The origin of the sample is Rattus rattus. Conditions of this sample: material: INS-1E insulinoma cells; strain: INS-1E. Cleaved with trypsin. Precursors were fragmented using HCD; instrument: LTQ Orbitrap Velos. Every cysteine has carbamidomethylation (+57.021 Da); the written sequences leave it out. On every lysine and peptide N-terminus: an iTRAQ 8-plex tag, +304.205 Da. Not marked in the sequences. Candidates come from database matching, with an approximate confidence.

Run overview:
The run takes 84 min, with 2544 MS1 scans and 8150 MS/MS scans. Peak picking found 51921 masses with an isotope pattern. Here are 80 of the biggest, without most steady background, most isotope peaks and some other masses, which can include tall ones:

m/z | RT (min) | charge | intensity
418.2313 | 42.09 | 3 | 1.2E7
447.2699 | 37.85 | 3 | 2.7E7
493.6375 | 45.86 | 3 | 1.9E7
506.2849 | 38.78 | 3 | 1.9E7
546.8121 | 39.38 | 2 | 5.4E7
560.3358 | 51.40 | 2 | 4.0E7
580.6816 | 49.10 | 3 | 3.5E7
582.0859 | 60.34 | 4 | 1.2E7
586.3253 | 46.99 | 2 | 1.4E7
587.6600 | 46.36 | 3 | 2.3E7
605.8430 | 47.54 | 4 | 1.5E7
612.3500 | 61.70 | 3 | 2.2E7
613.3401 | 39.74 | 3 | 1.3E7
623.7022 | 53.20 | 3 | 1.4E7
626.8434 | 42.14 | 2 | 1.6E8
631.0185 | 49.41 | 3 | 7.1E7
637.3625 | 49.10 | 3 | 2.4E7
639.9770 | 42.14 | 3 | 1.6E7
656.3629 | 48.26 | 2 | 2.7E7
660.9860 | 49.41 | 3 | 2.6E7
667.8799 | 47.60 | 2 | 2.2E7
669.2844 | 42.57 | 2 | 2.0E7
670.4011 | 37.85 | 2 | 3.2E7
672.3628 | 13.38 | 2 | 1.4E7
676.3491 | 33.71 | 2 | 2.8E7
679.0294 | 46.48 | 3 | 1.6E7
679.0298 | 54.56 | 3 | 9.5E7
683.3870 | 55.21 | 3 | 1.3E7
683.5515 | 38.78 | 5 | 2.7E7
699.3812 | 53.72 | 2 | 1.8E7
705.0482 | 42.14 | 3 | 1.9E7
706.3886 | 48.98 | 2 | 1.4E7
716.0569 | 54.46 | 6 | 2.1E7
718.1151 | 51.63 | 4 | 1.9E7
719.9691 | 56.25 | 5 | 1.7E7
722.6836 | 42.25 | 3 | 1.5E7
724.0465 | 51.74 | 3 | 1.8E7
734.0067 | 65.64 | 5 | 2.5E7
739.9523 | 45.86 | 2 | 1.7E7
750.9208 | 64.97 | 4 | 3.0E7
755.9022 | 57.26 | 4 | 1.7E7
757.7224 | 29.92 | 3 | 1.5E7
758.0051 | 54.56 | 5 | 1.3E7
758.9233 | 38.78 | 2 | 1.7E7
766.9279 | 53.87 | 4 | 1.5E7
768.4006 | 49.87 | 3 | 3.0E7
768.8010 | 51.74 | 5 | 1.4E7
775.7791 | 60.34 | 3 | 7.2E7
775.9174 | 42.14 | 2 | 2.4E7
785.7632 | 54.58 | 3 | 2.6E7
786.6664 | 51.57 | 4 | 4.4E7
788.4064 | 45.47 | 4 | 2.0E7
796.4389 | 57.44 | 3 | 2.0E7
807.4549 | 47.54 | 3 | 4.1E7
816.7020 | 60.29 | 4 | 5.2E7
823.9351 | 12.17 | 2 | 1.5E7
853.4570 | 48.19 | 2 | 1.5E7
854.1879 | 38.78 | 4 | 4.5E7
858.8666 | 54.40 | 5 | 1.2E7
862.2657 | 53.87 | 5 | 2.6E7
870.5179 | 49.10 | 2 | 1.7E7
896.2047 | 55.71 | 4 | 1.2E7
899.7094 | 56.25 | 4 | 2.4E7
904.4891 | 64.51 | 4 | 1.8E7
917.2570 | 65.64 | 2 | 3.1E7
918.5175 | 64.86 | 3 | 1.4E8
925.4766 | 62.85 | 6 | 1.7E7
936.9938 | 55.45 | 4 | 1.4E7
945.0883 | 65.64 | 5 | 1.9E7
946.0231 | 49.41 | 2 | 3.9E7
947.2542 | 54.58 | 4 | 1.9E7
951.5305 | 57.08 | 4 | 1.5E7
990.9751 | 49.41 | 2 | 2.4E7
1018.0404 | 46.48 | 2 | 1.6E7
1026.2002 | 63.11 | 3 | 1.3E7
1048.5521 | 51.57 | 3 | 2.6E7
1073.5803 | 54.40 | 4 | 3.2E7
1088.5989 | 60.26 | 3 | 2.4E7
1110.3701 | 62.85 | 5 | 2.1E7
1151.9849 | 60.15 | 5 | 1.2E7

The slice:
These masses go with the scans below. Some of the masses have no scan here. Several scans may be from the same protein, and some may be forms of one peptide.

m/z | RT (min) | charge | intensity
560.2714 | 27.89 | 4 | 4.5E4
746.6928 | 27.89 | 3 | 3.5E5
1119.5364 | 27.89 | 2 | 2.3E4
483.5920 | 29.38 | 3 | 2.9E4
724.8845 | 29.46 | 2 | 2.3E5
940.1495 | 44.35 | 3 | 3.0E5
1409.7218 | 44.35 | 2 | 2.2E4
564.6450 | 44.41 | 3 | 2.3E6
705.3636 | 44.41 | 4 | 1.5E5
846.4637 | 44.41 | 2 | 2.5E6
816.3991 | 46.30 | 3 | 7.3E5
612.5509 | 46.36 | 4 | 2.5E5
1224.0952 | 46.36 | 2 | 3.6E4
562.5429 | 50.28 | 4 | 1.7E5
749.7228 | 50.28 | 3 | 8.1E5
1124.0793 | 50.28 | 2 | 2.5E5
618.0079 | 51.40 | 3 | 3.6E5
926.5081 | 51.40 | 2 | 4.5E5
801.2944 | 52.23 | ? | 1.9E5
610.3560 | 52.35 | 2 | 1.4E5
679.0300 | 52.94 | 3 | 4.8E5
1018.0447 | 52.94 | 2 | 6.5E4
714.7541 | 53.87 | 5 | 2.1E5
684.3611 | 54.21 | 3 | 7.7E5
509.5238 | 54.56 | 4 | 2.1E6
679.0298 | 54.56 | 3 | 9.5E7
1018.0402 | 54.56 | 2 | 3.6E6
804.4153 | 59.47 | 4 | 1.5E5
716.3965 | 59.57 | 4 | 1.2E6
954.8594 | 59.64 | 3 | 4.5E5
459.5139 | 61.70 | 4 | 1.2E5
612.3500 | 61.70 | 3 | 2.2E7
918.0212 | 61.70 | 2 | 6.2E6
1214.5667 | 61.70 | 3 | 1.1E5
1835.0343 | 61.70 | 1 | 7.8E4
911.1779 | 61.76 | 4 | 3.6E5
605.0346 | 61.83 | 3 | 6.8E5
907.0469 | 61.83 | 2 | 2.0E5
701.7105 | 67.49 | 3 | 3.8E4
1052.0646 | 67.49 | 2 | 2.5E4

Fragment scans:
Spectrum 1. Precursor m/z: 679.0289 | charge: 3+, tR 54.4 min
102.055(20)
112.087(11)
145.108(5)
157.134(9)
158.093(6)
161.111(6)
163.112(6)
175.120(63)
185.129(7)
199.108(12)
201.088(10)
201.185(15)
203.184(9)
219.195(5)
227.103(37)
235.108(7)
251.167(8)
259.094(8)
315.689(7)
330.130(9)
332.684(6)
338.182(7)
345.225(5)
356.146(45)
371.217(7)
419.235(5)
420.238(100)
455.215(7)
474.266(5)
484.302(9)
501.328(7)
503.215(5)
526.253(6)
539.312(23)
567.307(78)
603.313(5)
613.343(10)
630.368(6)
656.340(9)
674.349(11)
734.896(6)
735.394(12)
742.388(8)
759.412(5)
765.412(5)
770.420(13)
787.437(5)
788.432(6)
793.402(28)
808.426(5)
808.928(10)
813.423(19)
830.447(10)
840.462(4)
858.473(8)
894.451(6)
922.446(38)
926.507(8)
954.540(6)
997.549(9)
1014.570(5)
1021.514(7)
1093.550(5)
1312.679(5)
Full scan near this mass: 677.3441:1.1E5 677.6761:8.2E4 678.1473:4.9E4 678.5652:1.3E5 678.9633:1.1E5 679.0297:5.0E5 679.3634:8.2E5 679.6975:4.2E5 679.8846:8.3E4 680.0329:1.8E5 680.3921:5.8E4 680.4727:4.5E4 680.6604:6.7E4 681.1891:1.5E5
Ranked matches:
1. DFPEEVAIAEELGRR - 0.99
Protein: Pro-glucagon (Gcg, P06883, Rattus norvegicus)
Peak assignments:
m/z 102.055: immonium E
m/z 112.087: immonium R-17
m/z 157.134: int AI-28
m/z 158.093: y1-17
m/z 175.120: y1
m/z 185.129: int AI
m/z 199.108: int PE-28
m/z 201.088: int AE
m/z 227.103: int PE
m/z 251.167: y4^2+
m/z 259.094: int EE
m/z 315.689: y5^2+
m/z 330.130: int AEE
m/z 356.146: int PEE
m/z 371.217: y3-17
m/z 420.238: b1
m/z 455.215: int PEEV
m/z 484.302: y4-17
m/z 501.328: y4
m/z 503.215: int FPEE
m/z 526.253: int PEEVA
m/z 539.312: a2
m/z 567.307: b2
m/z 613.343: y5-17
m/z 630.368: y5
m/z 734.896: y13^2+
m/z 742.388: y6-17
m/z 759.412: y6
m/z 765.412: a4
m/z 793.402: b4
m/z 808.426: y14^2+
m/z 813.423: y7-17
m/z 830.447: y7
m/z 894.451: a5
m/z 922.446: b5
m/z 926.507: y8-17
m/z 997.549: y9-17
m/z 1014.570: y9
m/z 1021.514: b6

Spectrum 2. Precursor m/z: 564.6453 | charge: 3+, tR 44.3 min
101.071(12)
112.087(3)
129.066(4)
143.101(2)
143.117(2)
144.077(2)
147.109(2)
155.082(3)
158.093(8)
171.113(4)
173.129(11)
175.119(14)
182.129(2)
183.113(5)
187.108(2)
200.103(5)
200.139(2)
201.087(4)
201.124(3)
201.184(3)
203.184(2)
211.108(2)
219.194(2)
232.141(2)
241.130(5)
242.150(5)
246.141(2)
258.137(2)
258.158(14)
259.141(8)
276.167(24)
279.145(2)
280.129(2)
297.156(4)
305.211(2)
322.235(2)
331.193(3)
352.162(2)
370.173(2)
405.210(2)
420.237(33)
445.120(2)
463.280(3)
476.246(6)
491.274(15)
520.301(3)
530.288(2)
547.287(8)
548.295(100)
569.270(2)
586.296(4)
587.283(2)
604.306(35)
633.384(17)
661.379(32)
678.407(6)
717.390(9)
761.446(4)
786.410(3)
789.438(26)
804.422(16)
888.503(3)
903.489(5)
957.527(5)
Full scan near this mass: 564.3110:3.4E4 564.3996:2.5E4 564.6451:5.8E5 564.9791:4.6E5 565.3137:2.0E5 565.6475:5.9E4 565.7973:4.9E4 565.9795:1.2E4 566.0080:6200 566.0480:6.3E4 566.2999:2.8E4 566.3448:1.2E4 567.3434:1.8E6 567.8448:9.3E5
Ranked matches:
1. DAGLQVSLGAAETR - 0.99
Protein: G protein-regulated inducer of neurite outgrowth 1 (Gprin1, A0A8I6AJM0, Rattus norvegicus)
Peak assignments:
m/z 101.071: immonium Q
m/z 112.087: immonium R-17
m/z 129.066: int AG
m/z 143.117: int GL-28
m/z 158.093: y1-17
m/z 171.113: int GL
m/z 173.129: int SL-28
m/z 175.119: y1
m/z 183.113: int SL-18
m/z 187.108: int VS
m/z 200.103: int GAA
m/z 201.087: int AE
m/z 201.124: int SL
m/z 242.150: int LQ
m/z 258.158: y2-18
m/z 259.141: y2-17
m/z 276.167: y2
m/z 305.211: tag ion
m/z 405.210: y3
m/z 420.237: b1
m/z 463.280: a2
m/z 476.246: y4
m/z 491.274: b2
m/z 520.301: a3
m/z 530.288: b3-18
m/z 547.287: y5
m/z 548.295: b3
m/z 586.296: y6-18
m/z 587.283: y6-17
m/z 604.306: y6
m/z 633.384: a4
m/z 661.379: b4
m/z 717.390: y7
m/z 761.446: a5
m/z 786.410: y8-18
m/z 789.438: b5
m/z 804.422: y8
m/z 888.503: b6
m/z 903.489: y9
m/z 957.527: b7-18

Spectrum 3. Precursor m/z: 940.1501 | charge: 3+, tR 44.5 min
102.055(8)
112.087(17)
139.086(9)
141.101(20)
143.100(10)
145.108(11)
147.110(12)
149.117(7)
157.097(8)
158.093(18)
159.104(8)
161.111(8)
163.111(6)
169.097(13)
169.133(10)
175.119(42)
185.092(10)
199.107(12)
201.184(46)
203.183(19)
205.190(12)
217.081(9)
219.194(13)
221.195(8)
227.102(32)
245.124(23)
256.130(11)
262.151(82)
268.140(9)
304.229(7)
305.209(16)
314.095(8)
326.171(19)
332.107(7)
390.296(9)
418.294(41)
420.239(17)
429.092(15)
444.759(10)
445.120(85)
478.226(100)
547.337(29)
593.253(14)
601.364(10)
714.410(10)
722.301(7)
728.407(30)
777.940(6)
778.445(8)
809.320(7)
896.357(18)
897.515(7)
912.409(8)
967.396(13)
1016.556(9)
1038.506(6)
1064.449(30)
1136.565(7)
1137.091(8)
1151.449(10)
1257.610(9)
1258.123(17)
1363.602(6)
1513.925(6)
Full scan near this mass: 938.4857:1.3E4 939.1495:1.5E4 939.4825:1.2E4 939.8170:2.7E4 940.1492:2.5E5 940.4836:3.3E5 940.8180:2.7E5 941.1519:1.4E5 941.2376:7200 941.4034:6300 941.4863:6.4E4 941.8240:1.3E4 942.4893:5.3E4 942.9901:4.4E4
Ranked matches:
1. LETTQRPVPEVLSPASSEDSESR - 0.99
Protein: Kinesin-like protein KIF1A (Kif1a, F1M4A4, Rattus norvegicus)
Peak assignments:
m/z 102.055: immonium E
m/z 112.087: immonium R-17
m/z 141.101: int PA-28
m/z 157.097: int SP-28
m/z 158.093: y1-17
m/z 169.097: int PA
m/z 175.119: y1
m/z 185.092: int SP
m/z 199.107: int PE-28
m/z 217.081: int SE
m/z 227.102: int PE
m/z 245.124: y2-17
m/z 256.130: int SPA
m/z 262.151: y2
m/z 305.209: tag ion
m/z 314.095: int SED-18
m/z 326.171: int VPE
m/z 332.107: int SED
m/z 390.296: a1
m/z 418.294: b1
m/z 478.226: y4
m/z 547.337: b2
m/z 593.253: y5
m/z 722.301: y6
m/z 728.407: b10^2+
m/z 777.940: b11^2+
m/z 778.445: b11^2+ iso1
m/z 809.320: y7
m/z 896.357: y8
m/z 967.396: y9
m/z 1016.556: b6-17
m/z 1064.449: y10
m/z 1136.565: y21^2+

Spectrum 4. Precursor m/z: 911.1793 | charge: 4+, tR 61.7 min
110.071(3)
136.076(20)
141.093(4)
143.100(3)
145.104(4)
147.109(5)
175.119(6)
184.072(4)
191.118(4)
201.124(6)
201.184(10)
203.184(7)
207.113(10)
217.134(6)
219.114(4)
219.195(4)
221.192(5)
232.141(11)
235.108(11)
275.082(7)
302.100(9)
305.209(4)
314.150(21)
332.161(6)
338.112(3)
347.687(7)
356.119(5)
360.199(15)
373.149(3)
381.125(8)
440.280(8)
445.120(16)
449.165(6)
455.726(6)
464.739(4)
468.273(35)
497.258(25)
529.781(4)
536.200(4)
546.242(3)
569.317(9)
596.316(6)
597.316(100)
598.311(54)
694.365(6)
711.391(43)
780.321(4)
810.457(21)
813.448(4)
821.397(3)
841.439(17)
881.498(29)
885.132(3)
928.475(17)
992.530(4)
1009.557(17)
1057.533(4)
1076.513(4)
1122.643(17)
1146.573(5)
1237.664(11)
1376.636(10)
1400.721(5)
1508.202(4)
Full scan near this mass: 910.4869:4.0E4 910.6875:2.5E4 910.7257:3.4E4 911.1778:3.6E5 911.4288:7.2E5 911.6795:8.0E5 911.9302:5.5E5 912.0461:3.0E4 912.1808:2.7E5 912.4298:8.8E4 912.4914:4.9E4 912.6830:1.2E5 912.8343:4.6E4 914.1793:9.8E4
Ranked matches:
1. YEPFSFADDIGSNNCGYYDLQAVLTHQGR - 0.99
Protein: Ubiquitin carboxyl-terminal hydrolase (Usp14, Q5U2N2, Rattus norvegicus)
Peak assignments:
m/z 110.071: immonium H
m/z 136.076: immonium Y
m/z 175.119: y1
m/z 191.118: int FA-28
m/z 207.113: int FS-28
m/z 219.114: int FA
m/z 232.141: y2
m/z 235.108: int FS
m/z 275.082: int NC
m/z 302.100: int ADD
m/z 305.209: tag ion
m/z 314.150: int PFS-18
m/z 332.161: int PFS
m/z 347.687: y6-17^2+
m/z 360.199: y3
m/z 373.149: int GSNN
m/z 381.125: int CGY
m/z 440.280: a1
m/z 449.165: int FADD
m/z 468.273: b1
m/z 497.258: y4
m/z 569.317: a2
m/z 597.316: b2
m/z 598.311: y5
m/z 694.365: b3
m/z 711.391: y6
m/z 810.457: y7
m/z 813.448: a4
m/z 841.439: b4
m/z 881.498: y8
m/z 928.475: b5
m/z 992.530: y9-17
m/z 1009.557: y9
m/z 1057.533: b6-18
m/z 1122.643: y10
m/z 1146.573: b7
m/z 1237.664: y11
m/z 1376.636: b9
m/z 1400.721: y12

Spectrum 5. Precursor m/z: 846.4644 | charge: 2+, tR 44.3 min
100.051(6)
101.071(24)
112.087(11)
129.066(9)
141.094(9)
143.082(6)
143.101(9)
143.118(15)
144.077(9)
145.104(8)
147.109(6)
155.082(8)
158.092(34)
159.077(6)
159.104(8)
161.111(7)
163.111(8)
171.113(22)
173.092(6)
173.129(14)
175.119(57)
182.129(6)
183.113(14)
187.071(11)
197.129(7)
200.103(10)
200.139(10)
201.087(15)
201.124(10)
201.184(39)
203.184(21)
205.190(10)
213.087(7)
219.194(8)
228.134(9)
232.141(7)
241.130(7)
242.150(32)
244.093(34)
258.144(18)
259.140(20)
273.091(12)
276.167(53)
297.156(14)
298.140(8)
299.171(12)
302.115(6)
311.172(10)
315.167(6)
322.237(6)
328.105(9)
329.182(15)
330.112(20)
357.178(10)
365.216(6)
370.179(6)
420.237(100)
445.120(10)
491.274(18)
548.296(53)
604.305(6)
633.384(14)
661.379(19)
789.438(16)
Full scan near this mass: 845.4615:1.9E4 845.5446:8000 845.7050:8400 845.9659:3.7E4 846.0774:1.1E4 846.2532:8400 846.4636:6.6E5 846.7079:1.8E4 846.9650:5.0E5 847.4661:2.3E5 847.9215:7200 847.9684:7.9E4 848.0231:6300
The same neutral mass as scan 2, in a different charge state and at about the same time. Recurring here: scan 2's b1, b2, b3, b4, b5, y1, y2 and y6.
Ranked matches:
1. DAGLQVSLGAAETR - 0.99
Protein: G protein-regulated inducer of neurite outgrowth 1 (Gprin1, A0A8I6AJM0, Rattus norvegicus)
Peak assignments:
m/z 101.071: immonium Q
m/z 112.087: immonium R-17
m/z 158.092: y1-17
m/z 175.119: y1
m/z 200.103: int GAA
m/z 242.150: int AGL
m/z 258.144: int SLG
m/z 259.140: y2-17
m/z 276.167: y2
m/z 297.156: int QVS-18
m/z 299.171: int GLQ
m/z 315.167: int QVS
m/z 329.182: int SLGA
m/z 420.237: b1
m/z 491.274: b2
m/z 548.296: b3
m/z 604.305: y6
m/z 633.384: a4
m/z 661.379: b4
m/z 789.438: b5

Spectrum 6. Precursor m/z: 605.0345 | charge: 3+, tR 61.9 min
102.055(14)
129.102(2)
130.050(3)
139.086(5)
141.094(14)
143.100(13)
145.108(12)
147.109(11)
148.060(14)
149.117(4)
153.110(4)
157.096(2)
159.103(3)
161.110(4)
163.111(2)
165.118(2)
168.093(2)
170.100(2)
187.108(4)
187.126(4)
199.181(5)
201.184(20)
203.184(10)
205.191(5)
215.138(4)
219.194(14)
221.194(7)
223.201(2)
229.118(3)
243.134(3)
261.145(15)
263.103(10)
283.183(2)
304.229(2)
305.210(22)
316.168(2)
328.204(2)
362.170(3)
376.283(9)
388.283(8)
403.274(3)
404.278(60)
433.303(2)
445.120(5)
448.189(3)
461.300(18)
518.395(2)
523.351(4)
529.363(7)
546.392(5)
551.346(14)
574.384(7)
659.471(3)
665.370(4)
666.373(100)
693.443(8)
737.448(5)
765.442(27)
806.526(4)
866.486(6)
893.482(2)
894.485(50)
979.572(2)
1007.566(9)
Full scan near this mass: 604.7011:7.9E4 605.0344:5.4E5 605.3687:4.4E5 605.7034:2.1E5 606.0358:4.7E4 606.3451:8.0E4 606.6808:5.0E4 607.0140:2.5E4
Ranked matches:
1. VFDVELLKLE - 0.99
Protein: Peptidyl-prolyl cis-trans isomerase FKBP1A (Fkbp1a, Q62658, Rattus norvegicus)
Peak assignments:
m/z 102.055: immonium E
m/z 130.050: y1-18
m/z 148.060: y1
m/z 229.118: int VE
m/z 243.134: y2-18
m/z 261.145: y2
m/z 263.103: int FD
m/z 305.210: tag ion
m/z 362.170: int FDV
m/z 376.283: a1
m/z 404.278: b1
m/z 518.395: int LK-28
m/z 523.351: a2
m/z 546.392: int LK
m/z 551.346: b2
m/z 659.471: int LLK
m/z 666.373: b3
m/z 693.443: y3
m/z 737.448: a4
m/z 765.442: b4
m/z 806.526: y4
m/z 866.486: a5
m/z 894.485: b5
m/z 979.572: a6
m/z 1007.566: b6

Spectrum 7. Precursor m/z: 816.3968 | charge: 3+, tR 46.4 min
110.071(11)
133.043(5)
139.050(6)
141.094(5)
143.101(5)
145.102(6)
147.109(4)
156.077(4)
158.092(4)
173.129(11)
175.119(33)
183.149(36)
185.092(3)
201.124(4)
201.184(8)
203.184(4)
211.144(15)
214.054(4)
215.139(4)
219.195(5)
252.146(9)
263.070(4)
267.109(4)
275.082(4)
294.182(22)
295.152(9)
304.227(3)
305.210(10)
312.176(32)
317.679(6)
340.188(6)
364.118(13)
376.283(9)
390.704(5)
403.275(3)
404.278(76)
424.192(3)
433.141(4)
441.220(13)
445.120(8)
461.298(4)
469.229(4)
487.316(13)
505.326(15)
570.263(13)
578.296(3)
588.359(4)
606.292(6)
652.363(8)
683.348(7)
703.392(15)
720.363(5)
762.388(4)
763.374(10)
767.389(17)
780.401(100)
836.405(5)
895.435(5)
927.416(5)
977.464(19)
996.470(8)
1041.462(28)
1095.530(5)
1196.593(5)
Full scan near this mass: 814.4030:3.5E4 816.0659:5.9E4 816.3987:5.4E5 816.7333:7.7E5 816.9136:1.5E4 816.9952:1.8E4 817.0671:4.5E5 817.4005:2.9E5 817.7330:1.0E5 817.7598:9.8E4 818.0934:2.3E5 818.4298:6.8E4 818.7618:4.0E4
Ranked matches:
1. VTM(+15.99)DCNPLTVTDPIEEHR - 0.99
Protein: Kinesin-like protein KIF2C (Kif2c, Q62909, Rattus norvegicus)
Peak assignments:
m/z 110.071: immonium H
m/z 133.043: immonium C(cam)
m/z 158.092: y1-17
m/z 173.129: int TV-28
m/z 175.119: y1
m/z 183.149: int PL-28
m/z 201.124: int TV
m/z 211.144: int PL
m/z 215.139: int LT
m/z 263.070: int M(+15.99)D
m/z 267.109: int EH
m/z 275.082: int CN
m/z 295.152: y2-17
m/z 305.210: tag ion
m/z 312.176: y2
m/z 340.188: int PIE
m/z 364.118: int TM(+15.99)D
m/z 376.283: a1
m/z 390.704: y6^2+
m/z 404.278: b1
m/z 424.192: y3-17
m/z 441.220: y3
m/z 469.229: int PIEE
m/z 487.316: b2-18
m/z 505.326: b2
m/z 570.263: y4
m/z 588.359: b3-64
m/z 606.292: int PIEEH
m/z 652.363: b3
m/z 683.348: y5
m/z 703.392: b4-64
m/z 762.388: y6-18
m/z 763.374: y6-17
m/z 767.389: b4
m/z 780.401: y6
m/z 895.435: y7
m/z 927.416: b5
m/z 977.464: b6-64
m/z 996.470: y8
m/z 1041.462: b6
m/z 1095.530: y9
m/z 1196.593: y10

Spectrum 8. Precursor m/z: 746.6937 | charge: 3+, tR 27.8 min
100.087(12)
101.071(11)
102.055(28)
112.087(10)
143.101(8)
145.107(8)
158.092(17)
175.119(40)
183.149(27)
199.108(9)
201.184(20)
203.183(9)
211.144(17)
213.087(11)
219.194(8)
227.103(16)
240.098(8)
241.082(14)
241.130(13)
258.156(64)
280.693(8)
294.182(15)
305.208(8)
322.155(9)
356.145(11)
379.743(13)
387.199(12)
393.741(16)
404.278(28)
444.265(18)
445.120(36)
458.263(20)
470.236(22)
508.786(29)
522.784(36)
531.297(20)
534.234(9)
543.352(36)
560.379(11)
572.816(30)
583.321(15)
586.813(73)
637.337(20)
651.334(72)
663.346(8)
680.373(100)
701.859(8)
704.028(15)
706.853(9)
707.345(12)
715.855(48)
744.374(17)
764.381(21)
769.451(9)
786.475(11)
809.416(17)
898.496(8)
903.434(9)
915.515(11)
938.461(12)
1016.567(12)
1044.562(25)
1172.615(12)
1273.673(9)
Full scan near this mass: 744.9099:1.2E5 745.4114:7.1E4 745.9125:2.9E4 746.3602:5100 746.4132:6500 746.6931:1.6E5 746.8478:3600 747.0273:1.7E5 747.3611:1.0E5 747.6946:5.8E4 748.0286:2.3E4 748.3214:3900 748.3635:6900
Ranked matches:
1. VRPEEEQEEPLM(+15.99)EM(+15.99)R - 0.99
Protein: Phosphatidylinositol glycan anchor biosynthesis, class O (Pigo, A0ABK0LN10, Rattus norvegicus)
Peak assignments:
m/z 101.071: immonium Q
m/z 102.055: immonium E
m/z 112.087: immonium R-17
m/z 158.092: y1-17
m/z 175.119: y1
m/z 183.149: int PL-28
m/z 199.108: int PE-28
m/z 211.144: int PL
m/z 227.103: int PE
m/z 258.156: y2-64
m/z 280.693: b2^2+
m/z 305.208: tag ion
m/z 322.155: y2
m/z 356.145: int PEE
m/z 387.199: y3-64
m/z 393.741: b4^2+
m/z 404.278: b1
m/z 458.263: b5^2+
m/z 522.784: b6^2+
m/z 534.234: y4-64
m/z 543.352: b2-17
m/z 560.379: b2
m/z 586.813: b7^2+
m/z 651.334: b8^2+
m/z 706.853: b9-18^2+
m/z 707.345: b9-17^2+
m/z 715.855: b9^2+
m/z 744.374: y6-64
m/z 764.381: b10^2+
m/z 769.451: b4-17
m/z 786.475: b4
m/z 898.496: b5-17
m/z 915.515: b5
m/z 1016.567: a6
m/z 1044.562: b6
m/z 1172.615: b7

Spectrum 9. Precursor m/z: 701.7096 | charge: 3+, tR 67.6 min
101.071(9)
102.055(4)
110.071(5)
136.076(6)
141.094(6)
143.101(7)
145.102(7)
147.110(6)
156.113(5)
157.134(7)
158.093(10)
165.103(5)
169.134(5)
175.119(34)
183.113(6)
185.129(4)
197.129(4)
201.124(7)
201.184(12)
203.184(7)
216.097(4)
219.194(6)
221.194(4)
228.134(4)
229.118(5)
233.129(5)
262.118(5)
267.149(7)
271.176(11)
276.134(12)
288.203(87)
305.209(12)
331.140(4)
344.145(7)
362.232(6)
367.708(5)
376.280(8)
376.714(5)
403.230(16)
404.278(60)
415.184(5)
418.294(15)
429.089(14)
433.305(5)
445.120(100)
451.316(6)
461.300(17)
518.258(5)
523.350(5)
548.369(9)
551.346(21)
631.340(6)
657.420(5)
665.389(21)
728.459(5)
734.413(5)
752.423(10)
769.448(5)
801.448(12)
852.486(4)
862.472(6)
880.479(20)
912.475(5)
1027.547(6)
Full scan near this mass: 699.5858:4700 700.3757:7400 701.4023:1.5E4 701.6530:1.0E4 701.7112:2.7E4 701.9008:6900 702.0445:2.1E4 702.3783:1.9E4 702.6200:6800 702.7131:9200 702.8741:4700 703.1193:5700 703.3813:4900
Ranked matches:
1. VFNSQFFQVAIDDLR - 0.99
Protein: Scm-like with four mbt domains 2 (Sfmbt2, A0A8I5Y8B8, Rattus norvegicus)
Peak assignments:
m/z 101.071: immonium Q
m/z 157.134: int AI-28
m/z 158.093: y1-17
m/z 175.119: y1
m/z 185.129: int AI
m/z 201.124: int ID-28
m/z 216.097: int SQ
m/z 228.134: int QV
m/z 229.118: int ID
m/z 262.118: int FN
m/z 271.176: y2-17
m/z 276.134: int QF
m/z 288.203: y2
m/z 305.209: tag ion
m/z 344.145: int IDD
m/z 376.280: a1
m/z 403.230: y3
m/z 404.278: b1
m/z 415.184: int AIDD
m/z 518.258: y4
m/z 523.350: a2
m/z 551.346: b2
m/z 631.340: y5
m/z 665.389: b3
m/z 734.413: b4-18
m/z 752.423: b4
m/z 801.448: y7
m/z 852.486: a5
m/z 862.472: b5-18
m/z 880.479: b5
m/z 912.475: y8-17
m/z 1027.547: b6

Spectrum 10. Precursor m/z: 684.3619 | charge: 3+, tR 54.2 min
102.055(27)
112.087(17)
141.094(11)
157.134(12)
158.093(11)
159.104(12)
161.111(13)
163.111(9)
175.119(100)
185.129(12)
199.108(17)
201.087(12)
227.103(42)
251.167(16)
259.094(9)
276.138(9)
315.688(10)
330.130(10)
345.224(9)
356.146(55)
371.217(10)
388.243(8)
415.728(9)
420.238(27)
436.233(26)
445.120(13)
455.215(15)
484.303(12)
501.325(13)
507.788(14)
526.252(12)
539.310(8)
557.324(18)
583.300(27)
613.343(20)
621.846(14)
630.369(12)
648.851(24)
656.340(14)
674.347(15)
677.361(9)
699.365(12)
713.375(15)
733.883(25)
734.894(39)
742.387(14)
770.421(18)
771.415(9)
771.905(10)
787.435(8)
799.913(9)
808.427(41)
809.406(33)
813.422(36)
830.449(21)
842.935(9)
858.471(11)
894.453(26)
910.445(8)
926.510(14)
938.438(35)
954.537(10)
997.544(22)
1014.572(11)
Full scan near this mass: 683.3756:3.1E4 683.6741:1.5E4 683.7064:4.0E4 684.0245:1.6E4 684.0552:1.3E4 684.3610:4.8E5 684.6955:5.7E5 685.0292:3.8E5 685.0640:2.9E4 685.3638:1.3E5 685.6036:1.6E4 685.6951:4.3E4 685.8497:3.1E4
Ranked matches: none found

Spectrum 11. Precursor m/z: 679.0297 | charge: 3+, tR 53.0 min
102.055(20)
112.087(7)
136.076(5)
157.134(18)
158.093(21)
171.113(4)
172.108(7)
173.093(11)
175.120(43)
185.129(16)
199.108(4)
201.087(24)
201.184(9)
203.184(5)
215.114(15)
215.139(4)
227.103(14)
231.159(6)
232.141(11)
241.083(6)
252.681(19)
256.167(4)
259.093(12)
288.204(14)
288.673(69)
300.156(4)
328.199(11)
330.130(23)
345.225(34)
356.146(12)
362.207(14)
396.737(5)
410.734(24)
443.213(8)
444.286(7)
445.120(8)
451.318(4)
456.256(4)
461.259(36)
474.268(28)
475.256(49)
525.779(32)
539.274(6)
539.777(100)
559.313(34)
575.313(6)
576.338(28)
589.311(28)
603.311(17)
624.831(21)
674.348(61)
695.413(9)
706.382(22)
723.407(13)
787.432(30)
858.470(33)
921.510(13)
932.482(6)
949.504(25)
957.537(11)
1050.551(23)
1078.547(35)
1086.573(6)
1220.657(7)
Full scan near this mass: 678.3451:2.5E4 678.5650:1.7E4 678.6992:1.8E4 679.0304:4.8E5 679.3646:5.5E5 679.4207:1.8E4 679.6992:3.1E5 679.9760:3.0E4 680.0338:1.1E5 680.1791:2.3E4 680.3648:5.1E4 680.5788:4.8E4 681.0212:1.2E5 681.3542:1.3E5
Ranked matches:
1. RDFPEEVAIAEELGR - 0.99
Protein: Pro-glucagon (Gcg, P06883, Rattus norvegicus)
Peak assignments:
m/z 102.055: immonium E
m/z 112.087: immonium R-17
m/z 157.134: int AI-28
m/z 158.093: y1-17
m/z 171.113: int VA
m/z 173.093: int AE-28
m/z 175.120: y1
m/z 185.129: int AI
m/z 199.108: int PE-28
m/z 201.087: int AE
m/z 215.114: y2-17
m/z 227.103: int PE
m/z 231.159: b1^2+
m/z 232.141: y2
m/z 241.083: int EE-18
m/z 256.167: int AIA
m/z 259.093: int EE
m/z 288.673: b2^2+
m/z 300.156: int EVA
m/z 328.199: y3-17
m/z 330.130: int AEE
m/z 345.225: y3
m/z 356.146: int PEE
m/z 362.207: b3^2+
m/z 410.734: b4^2+
m/z 443.213: int IAEE
m/z 456.256: y4-18
m/z 474.268: y4
m/z 475.256: b5^2+
m/z 539.777: b6^2+
m/z 559.313: b2-17
m/z 576.338: b2
m/z 589.311: b7^2+
m/z 603.311: y5
m/z 624.831: b8^2+
m/z 674.348: y6
m/z 695.413: a3
m/z 706.382: b3-17
m/z 723.407: b3
m/z 787.432: y7
m/z 858.470: y8
m/z 921.510: a5
m/z 932.482: b5-17
m/z 949.504: b5
m/z 957.537: y9
m/z 1050.551: a6
m/z 1078.547: b6
m/z 1086.573: y10

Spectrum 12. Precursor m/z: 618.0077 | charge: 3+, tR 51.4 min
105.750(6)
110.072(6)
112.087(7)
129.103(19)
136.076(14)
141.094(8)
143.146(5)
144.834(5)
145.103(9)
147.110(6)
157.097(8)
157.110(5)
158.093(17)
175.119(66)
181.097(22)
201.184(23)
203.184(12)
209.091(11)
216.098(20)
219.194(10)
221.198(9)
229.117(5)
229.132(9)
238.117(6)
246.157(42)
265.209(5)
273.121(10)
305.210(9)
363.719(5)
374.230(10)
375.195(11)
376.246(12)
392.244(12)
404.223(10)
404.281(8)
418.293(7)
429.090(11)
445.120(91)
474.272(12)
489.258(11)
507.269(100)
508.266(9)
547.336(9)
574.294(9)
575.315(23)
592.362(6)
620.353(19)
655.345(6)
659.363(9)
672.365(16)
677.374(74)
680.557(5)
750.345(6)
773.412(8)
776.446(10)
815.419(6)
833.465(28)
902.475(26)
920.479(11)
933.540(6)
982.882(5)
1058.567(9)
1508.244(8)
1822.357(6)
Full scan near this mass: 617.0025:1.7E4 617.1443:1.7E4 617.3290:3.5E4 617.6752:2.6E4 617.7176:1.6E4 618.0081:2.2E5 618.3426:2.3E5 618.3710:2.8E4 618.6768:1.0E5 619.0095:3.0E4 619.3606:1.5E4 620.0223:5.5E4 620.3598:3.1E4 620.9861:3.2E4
Ranked matches:
1. SDLGVGVFTPTVEAR - 0.99
Protein: Receptor-type tyrosine-protein phosphatase F (Q4JFC6, Rattus norvegicus)
Peak assignments:
m/z 112.087: immonium R-17
m/z 129.103: int GV-28
m/z 157.097: int GV
m/z 157.110: y1-18
m/z 158.093: y1-17
m/z 175.119: y1
m/z 229.117: int DL
m/z 229.132: y2-17
m/z 246.157: y2
m/z 305.210: tag ion
m/z 375.195: y3
m/z 392.244: b1
m/z 474.272: y4
m/z 489.258: b2-18
m/z 507.269: b2
m/z 508.266: b2 iso1
m/z 575.315: y5
m/z 592.362: a3
m/z 620.353: b3
m/z 655.345: y6-17
m/z 659.363: b4-18
m/z 672.365: y6
m/z 677.374: b4
m/z 773.412: y7
m/z 776.446: b5
m/z 833.465: b6
m/z 902.475: y8-18
m/z 920.479: y8
m/z 1058.567: y10-18

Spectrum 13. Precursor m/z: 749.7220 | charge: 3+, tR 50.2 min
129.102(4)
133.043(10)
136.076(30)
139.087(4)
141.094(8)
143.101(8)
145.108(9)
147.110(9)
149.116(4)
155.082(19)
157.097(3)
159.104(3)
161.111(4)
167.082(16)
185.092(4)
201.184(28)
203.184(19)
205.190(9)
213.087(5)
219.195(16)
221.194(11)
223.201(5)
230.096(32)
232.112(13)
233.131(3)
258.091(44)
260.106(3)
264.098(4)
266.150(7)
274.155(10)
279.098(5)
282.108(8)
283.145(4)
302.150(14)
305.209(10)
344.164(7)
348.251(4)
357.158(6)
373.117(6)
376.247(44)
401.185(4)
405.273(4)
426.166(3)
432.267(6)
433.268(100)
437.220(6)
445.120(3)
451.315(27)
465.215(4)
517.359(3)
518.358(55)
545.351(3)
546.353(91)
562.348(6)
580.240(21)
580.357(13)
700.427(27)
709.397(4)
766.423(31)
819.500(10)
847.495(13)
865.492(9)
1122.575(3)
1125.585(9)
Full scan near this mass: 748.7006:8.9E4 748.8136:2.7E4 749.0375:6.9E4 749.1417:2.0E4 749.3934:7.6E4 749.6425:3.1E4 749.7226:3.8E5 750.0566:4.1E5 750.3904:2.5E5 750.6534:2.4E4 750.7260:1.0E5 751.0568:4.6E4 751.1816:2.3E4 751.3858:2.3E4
Ranked matches:
1. AGLPGFYDPCVGEEK - 0.99
Protein: DnaJ homolog subfamily C member 11 (Dnajc11, A6IUF7, Rattus norvegicus)
Peak assignments:
m/z 129.102: int VG-28
m/z 133.043: immonium C(cam)
m/z 136.076: immonium Y
m/z 155.082: int PG
m/z 157.097: int VG
m/z 185.092: int DP-28
m/z 213.087: int DP
m/z 230.096: int PC-28
m/z 232.112: int CV-28
m/z 258.091: int PC
m/z 260.106: int CV
m/z 279.098: int YD
m/z 302.150: int PGF
m/z 305.209: tag ion
m/z 348.251: a1
m/z 357.158: int PCV
m/z 373.117: int DPC
m/z 376.247: b1
m/z 405.273: a2
m/z 426.166: int FYD
m/z 433.268: b2
m/z 451.315: y1
m/z 465.215: int PGFY
m/z 518.358: a3
m/z 546.353: b3
m/z 562.348: y2-18
m/z 580.240: int PGFYD
m/z 580.357: y2
m/z 700.427: b5
m/z 709.397: y3
m/z 766.423: y4
m/z 819.500: a6
m/z 847.495: b6
m/z 865.492: y5
m/z 1122.575: y7
m/z 1125.585: b8

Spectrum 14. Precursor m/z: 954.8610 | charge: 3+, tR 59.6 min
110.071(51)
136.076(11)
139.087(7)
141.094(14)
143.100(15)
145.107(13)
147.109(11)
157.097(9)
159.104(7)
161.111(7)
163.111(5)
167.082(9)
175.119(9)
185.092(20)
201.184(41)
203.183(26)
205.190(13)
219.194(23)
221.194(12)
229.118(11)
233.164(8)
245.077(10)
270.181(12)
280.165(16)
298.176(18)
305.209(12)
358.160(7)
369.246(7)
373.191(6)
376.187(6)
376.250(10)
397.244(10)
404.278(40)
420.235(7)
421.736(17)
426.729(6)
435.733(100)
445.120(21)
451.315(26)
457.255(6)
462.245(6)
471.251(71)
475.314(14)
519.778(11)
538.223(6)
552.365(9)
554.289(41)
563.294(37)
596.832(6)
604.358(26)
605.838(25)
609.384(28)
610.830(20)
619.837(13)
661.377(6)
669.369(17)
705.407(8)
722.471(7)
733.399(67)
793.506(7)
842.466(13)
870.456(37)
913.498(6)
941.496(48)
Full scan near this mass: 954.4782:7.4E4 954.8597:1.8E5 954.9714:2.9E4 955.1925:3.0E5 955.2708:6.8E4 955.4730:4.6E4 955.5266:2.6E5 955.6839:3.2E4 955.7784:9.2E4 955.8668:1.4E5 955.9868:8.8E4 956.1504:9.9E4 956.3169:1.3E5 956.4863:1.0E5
Ranked matches:
1. VAEEHAPSIVFIDEIDAIGTK - 0.99
Protein: 26S proteasome regulatory subunit 4 (Psmc1, P62193, Rattus norvegicus)
Peak assignments:
m/z 110.071: immonium H
m/z 157.097: int PS-28
m/z 167.082: int PS-18
m/z 185.092: int PS
m/z 229.118: int ID
m/z 245.077: int DE
m/z 280.165: int PSI-18
m/z 298.176: int PSI
m/z 305.209: tag ion
m/z 358.160: int IDE
m/z 376.187: int FID
m/z 397.244: int PSIV
m/z 404.278: b1
m/z 426.729: b5-18^2+
m/z 435.733: b5^2+
m/z 451.315: y1
m/z 462.245: b6-18^2+
m/z 471.251: b6^2+
m/z 475.314: b2
m/z 519.778: b7^2+
m/z 552.365: y2
m/z 554.289: b8-18^2+
m/z 563.294: b8^2+
m/z 604.358: b3
m/z 609.384: y3
m/z 610.830: b9-18^2+
m/z 619.837: b9^2+
m/z 669.369: b10^2+
m/z 705.407: a4
m/z 722.471: y4
m/z 733.399: b4
m/z 793.506: y5
m/z 842.466: a5
m/z 870.456: b5
m/z 913.498: a6
m/z 941.496: b6

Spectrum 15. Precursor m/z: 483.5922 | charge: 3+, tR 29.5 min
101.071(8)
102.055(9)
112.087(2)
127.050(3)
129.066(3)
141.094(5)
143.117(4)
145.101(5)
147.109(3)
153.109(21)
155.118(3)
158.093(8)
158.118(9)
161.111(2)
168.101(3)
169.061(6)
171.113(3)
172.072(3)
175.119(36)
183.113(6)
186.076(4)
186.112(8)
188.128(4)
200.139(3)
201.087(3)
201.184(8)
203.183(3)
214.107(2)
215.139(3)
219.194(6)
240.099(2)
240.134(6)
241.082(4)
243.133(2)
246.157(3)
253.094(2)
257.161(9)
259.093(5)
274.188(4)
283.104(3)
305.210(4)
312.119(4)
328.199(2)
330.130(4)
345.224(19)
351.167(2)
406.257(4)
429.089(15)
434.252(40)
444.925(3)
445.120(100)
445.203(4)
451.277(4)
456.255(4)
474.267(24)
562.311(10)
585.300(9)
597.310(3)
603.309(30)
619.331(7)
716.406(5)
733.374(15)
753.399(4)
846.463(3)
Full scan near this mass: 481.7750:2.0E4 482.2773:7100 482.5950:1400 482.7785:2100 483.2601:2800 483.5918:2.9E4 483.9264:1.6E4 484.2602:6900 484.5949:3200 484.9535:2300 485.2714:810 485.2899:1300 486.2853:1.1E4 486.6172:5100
Ranked matches:
1. EQGNIEEAVR - 0.99
Protein: UDP-N-acetylglucosamine--peptide N-acetylglucosaminyltransferase 110 kDa subunit (Ogt, P56558, Rattus norvegicus)
Peak assignments:
m/z 101.071: immonium Q
m/z 102.055: immonium E
m/z 112.087: immonium R-17
m/z 143.117: int AV-28
m/z 158.093: y1-17
m/z 171.113: int AV
m/z 172.072: int GN
m/z 175.119: y1
m/z 201.087: int EA
m/z 215.139: int IE-28
m/z 241.082: int EE-18
m/z 243.133: int IE
m/z 257.161: y2-17
m/z 259.093: int EE
m/z 274.188: y2
m/z 305.210: tag ion
m/z 312.119: int EEA-18
m/z 328.199: y3-17
m/z 330.130: int EEA
m/z 345.224: y3
m/z 406.257: a1
m/z 434.252: b1
m/z 456.255: y4-18
m/z 474.267: y4
m/z 562.311: b2
m/z 585.300: y5-18
m/z 603.309: y5
m/z 619.331: b3
m/z 733.374: b4
m/z 846.463: b5

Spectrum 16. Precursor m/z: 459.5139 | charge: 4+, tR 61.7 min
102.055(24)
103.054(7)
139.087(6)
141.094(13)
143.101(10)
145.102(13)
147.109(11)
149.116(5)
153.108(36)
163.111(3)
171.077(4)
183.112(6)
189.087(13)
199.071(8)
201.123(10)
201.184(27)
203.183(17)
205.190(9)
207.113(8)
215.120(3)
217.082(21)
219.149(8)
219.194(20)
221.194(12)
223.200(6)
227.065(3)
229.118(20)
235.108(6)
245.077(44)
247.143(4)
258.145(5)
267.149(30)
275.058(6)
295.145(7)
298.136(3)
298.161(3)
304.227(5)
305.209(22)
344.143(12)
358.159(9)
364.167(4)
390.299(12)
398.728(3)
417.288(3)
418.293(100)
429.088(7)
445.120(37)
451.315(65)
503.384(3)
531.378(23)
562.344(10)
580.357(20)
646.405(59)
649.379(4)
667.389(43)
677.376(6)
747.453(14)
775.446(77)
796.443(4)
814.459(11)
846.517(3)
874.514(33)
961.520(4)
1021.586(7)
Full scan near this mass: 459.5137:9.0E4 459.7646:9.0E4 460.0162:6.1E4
Ranked matches:
1. LLDEVFFSEK - 0.99
Protein: Proteasome subunit alpha type-4 (Psma4, P21670, Rattus norvegicus)
Peak assignments:
m/z 102.055: immonium E
m/z 189.087: int SE-28
m/z 199.071: int SE-18
m/z 201.123: int LD-28
m/z 207.113: int FS-28
m/z 217.082: int SE
m/z 219.149: int VF-28
m/z 227.065: int DE-18
m/z 229.118: int LD
m/z 235.108: int FS
m/z 245.077: int DE
m/z 247.143: int VF
m/z 267.149: int FF-28
m/z 295.145: int FF
m/z 298.161: y7^4+
m/z 305.209: tag ion
m/z 344.143: int DEV
m/z 358.159: int LDE
m/z 390.299: a1
m/z 398.728: y4-18^2+
m/z 418.293: b1
m/z 451.315: y1
m/z 503.384: a2
m/z 531.378: b2
m/z 562.344: y2-18
m/z 580.357: y2
m/z 646.405: b3
m/z 649.379: y3-18
m/z 667.389: y3
m/z 747.453: a4
m/z 775.446: b4
m/z 796.443: y4-18
m/z 814.459: y4
m/z 846.517: a5
m/z 874.514: b5
m/z 961.520: y5
m/z 1021.586: b6

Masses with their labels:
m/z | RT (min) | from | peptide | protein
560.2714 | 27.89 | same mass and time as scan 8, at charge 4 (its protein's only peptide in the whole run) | VRPEEEQEEPLM(+15.99)EM(+15.99)R | Pigo (rests on one peptide)
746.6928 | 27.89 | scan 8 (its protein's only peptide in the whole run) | VRPEEEQEEPLM(+15.99)EM(+15.99)R | Pigo (rests on one peptide)
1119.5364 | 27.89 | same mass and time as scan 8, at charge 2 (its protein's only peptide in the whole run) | VRPEEEQEEPLM(+15.99)EM(+15.99)R | Pigo (rests on one peptide)
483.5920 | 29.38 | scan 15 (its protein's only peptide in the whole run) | EQGNIEEAVR | Ogt (rests on one peptide)
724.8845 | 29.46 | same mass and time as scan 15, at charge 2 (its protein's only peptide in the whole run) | EQGNIEEAVR | Ogt (rests on one peptide)
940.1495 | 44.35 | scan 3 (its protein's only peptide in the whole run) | LETTQRPVPEVLSPASSEDSESR | Kif1a (rests on one peptide)
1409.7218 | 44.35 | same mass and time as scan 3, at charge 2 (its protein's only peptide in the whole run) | LETTQRPVPEVLSPASSEDSESR | Kif1a (rests on one peptide)
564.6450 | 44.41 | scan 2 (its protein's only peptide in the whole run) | DAGLQVSLGAAETR | Gprin1 (rests on one peptide)
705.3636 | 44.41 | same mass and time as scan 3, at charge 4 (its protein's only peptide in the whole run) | LETTQRPVPEVLSPASSEDSESR | Kif1a (rests on one peptide)
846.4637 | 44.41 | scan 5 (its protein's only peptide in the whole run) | DAGLQVSLGAAETR | Gprin1 (rests on one peptide)
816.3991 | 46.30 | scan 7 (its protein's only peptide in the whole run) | VTM(+15.99)DCNPLTVTDPIEEHR | Kif2c (rests on one peptide)
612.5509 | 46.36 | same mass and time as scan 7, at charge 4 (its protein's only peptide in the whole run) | VTM(+15.99)DCNPLTVTDPIEEHR | Kif2c (rests on one peptide)
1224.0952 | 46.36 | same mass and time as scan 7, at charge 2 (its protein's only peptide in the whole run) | VTM(+15.99)DCNPLTVTDPIEEHR | Kif2c (rests on one peptide)
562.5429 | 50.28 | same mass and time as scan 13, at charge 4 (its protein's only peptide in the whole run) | AGLPGFYDPCVGEEK | Dnajc11 (rests on one peptide)
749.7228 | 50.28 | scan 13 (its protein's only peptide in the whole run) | AGLPGFYDPCVGEEK | Dnajc11 (rests on one peptide)
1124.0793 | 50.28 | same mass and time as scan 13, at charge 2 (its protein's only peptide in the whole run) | AGLPGFYDPCVGEEK | Dnajc11 (rests on one peptide)
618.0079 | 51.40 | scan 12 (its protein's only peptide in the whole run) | SDLGVGVFTPTVEAR | Receptor-type tyrosine-protein phosphatase F (Q4JFC6) (rests on one peptide)
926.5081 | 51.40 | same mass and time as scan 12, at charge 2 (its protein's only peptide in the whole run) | SDLGVGVFTPTVEAR | Receptor-type tyrosine-protein phosphatase F (Q4JFC6) (rests on one peptide)
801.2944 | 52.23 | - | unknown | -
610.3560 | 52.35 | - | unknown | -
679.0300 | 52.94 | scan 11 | RDFPEEVAIAEELGR | Gcg
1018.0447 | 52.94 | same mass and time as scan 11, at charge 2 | RDFPEEVAIAEELGR | Gcg
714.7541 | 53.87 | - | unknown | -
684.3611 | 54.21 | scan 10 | unknown | -
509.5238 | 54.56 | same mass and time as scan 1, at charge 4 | DFPEEVAIAEELGRR | Gcg
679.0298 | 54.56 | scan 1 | DFPEEVAIAEELGRR | Gcg
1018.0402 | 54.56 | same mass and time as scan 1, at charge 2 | DFPEEVAIAEELGRR | Gcg
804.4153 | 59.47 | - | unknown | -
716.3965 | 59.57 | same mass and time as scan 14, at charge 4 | VAEEHAPSIVFIDEIDAIGTK | Psmc1
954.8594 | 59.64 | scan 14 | VAEEHAPSIVFIDEIDAIGTK | Psmc1
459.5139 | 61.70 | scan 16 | LLDEVFFSEK | Psma4
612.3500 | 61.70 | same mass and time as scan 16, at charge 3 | LLDEVFFSEK | Psma4
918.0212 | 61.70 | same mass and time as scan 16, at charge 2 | LLDEVFFSEK | Psma4
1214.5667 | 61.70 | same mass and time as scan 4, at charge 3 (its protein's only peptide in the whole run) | YEPFSFADDIGSNNCGYYDLQAVLTHQGR | Usp14 (rests on one peptide)
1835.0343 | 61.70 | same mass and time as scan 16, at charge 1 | LLDEVFFSEK | Psma4
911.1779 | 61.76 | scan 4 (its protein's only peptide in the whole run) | YEPFSFADDIGSNNCGYYDLQAVLTHQGR | Usp14 (rests on one peptide)
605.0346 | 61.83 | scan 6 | VFDVELLKLE | Fkbp1a
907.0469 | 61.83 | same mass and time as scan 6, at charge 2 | VFDVELLKLE | Fkbp1a
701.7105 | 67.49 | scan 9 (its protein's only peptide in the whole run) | VFNSQFFQVAIDDLR | Sfmbt2 (rests on one peptide)
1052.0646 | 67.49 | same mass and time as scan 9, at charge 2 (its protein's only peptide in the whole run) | VFNSQFFQVAIDDLR | Sfmbt2 (rests on one peptide)

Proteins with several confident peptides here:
- Scans 1 and 11: 2 peptides of Pro-glucagon (Gcg, P06883, Rattus norvegicus). These scans cover residues 130-145 of its 180 residues.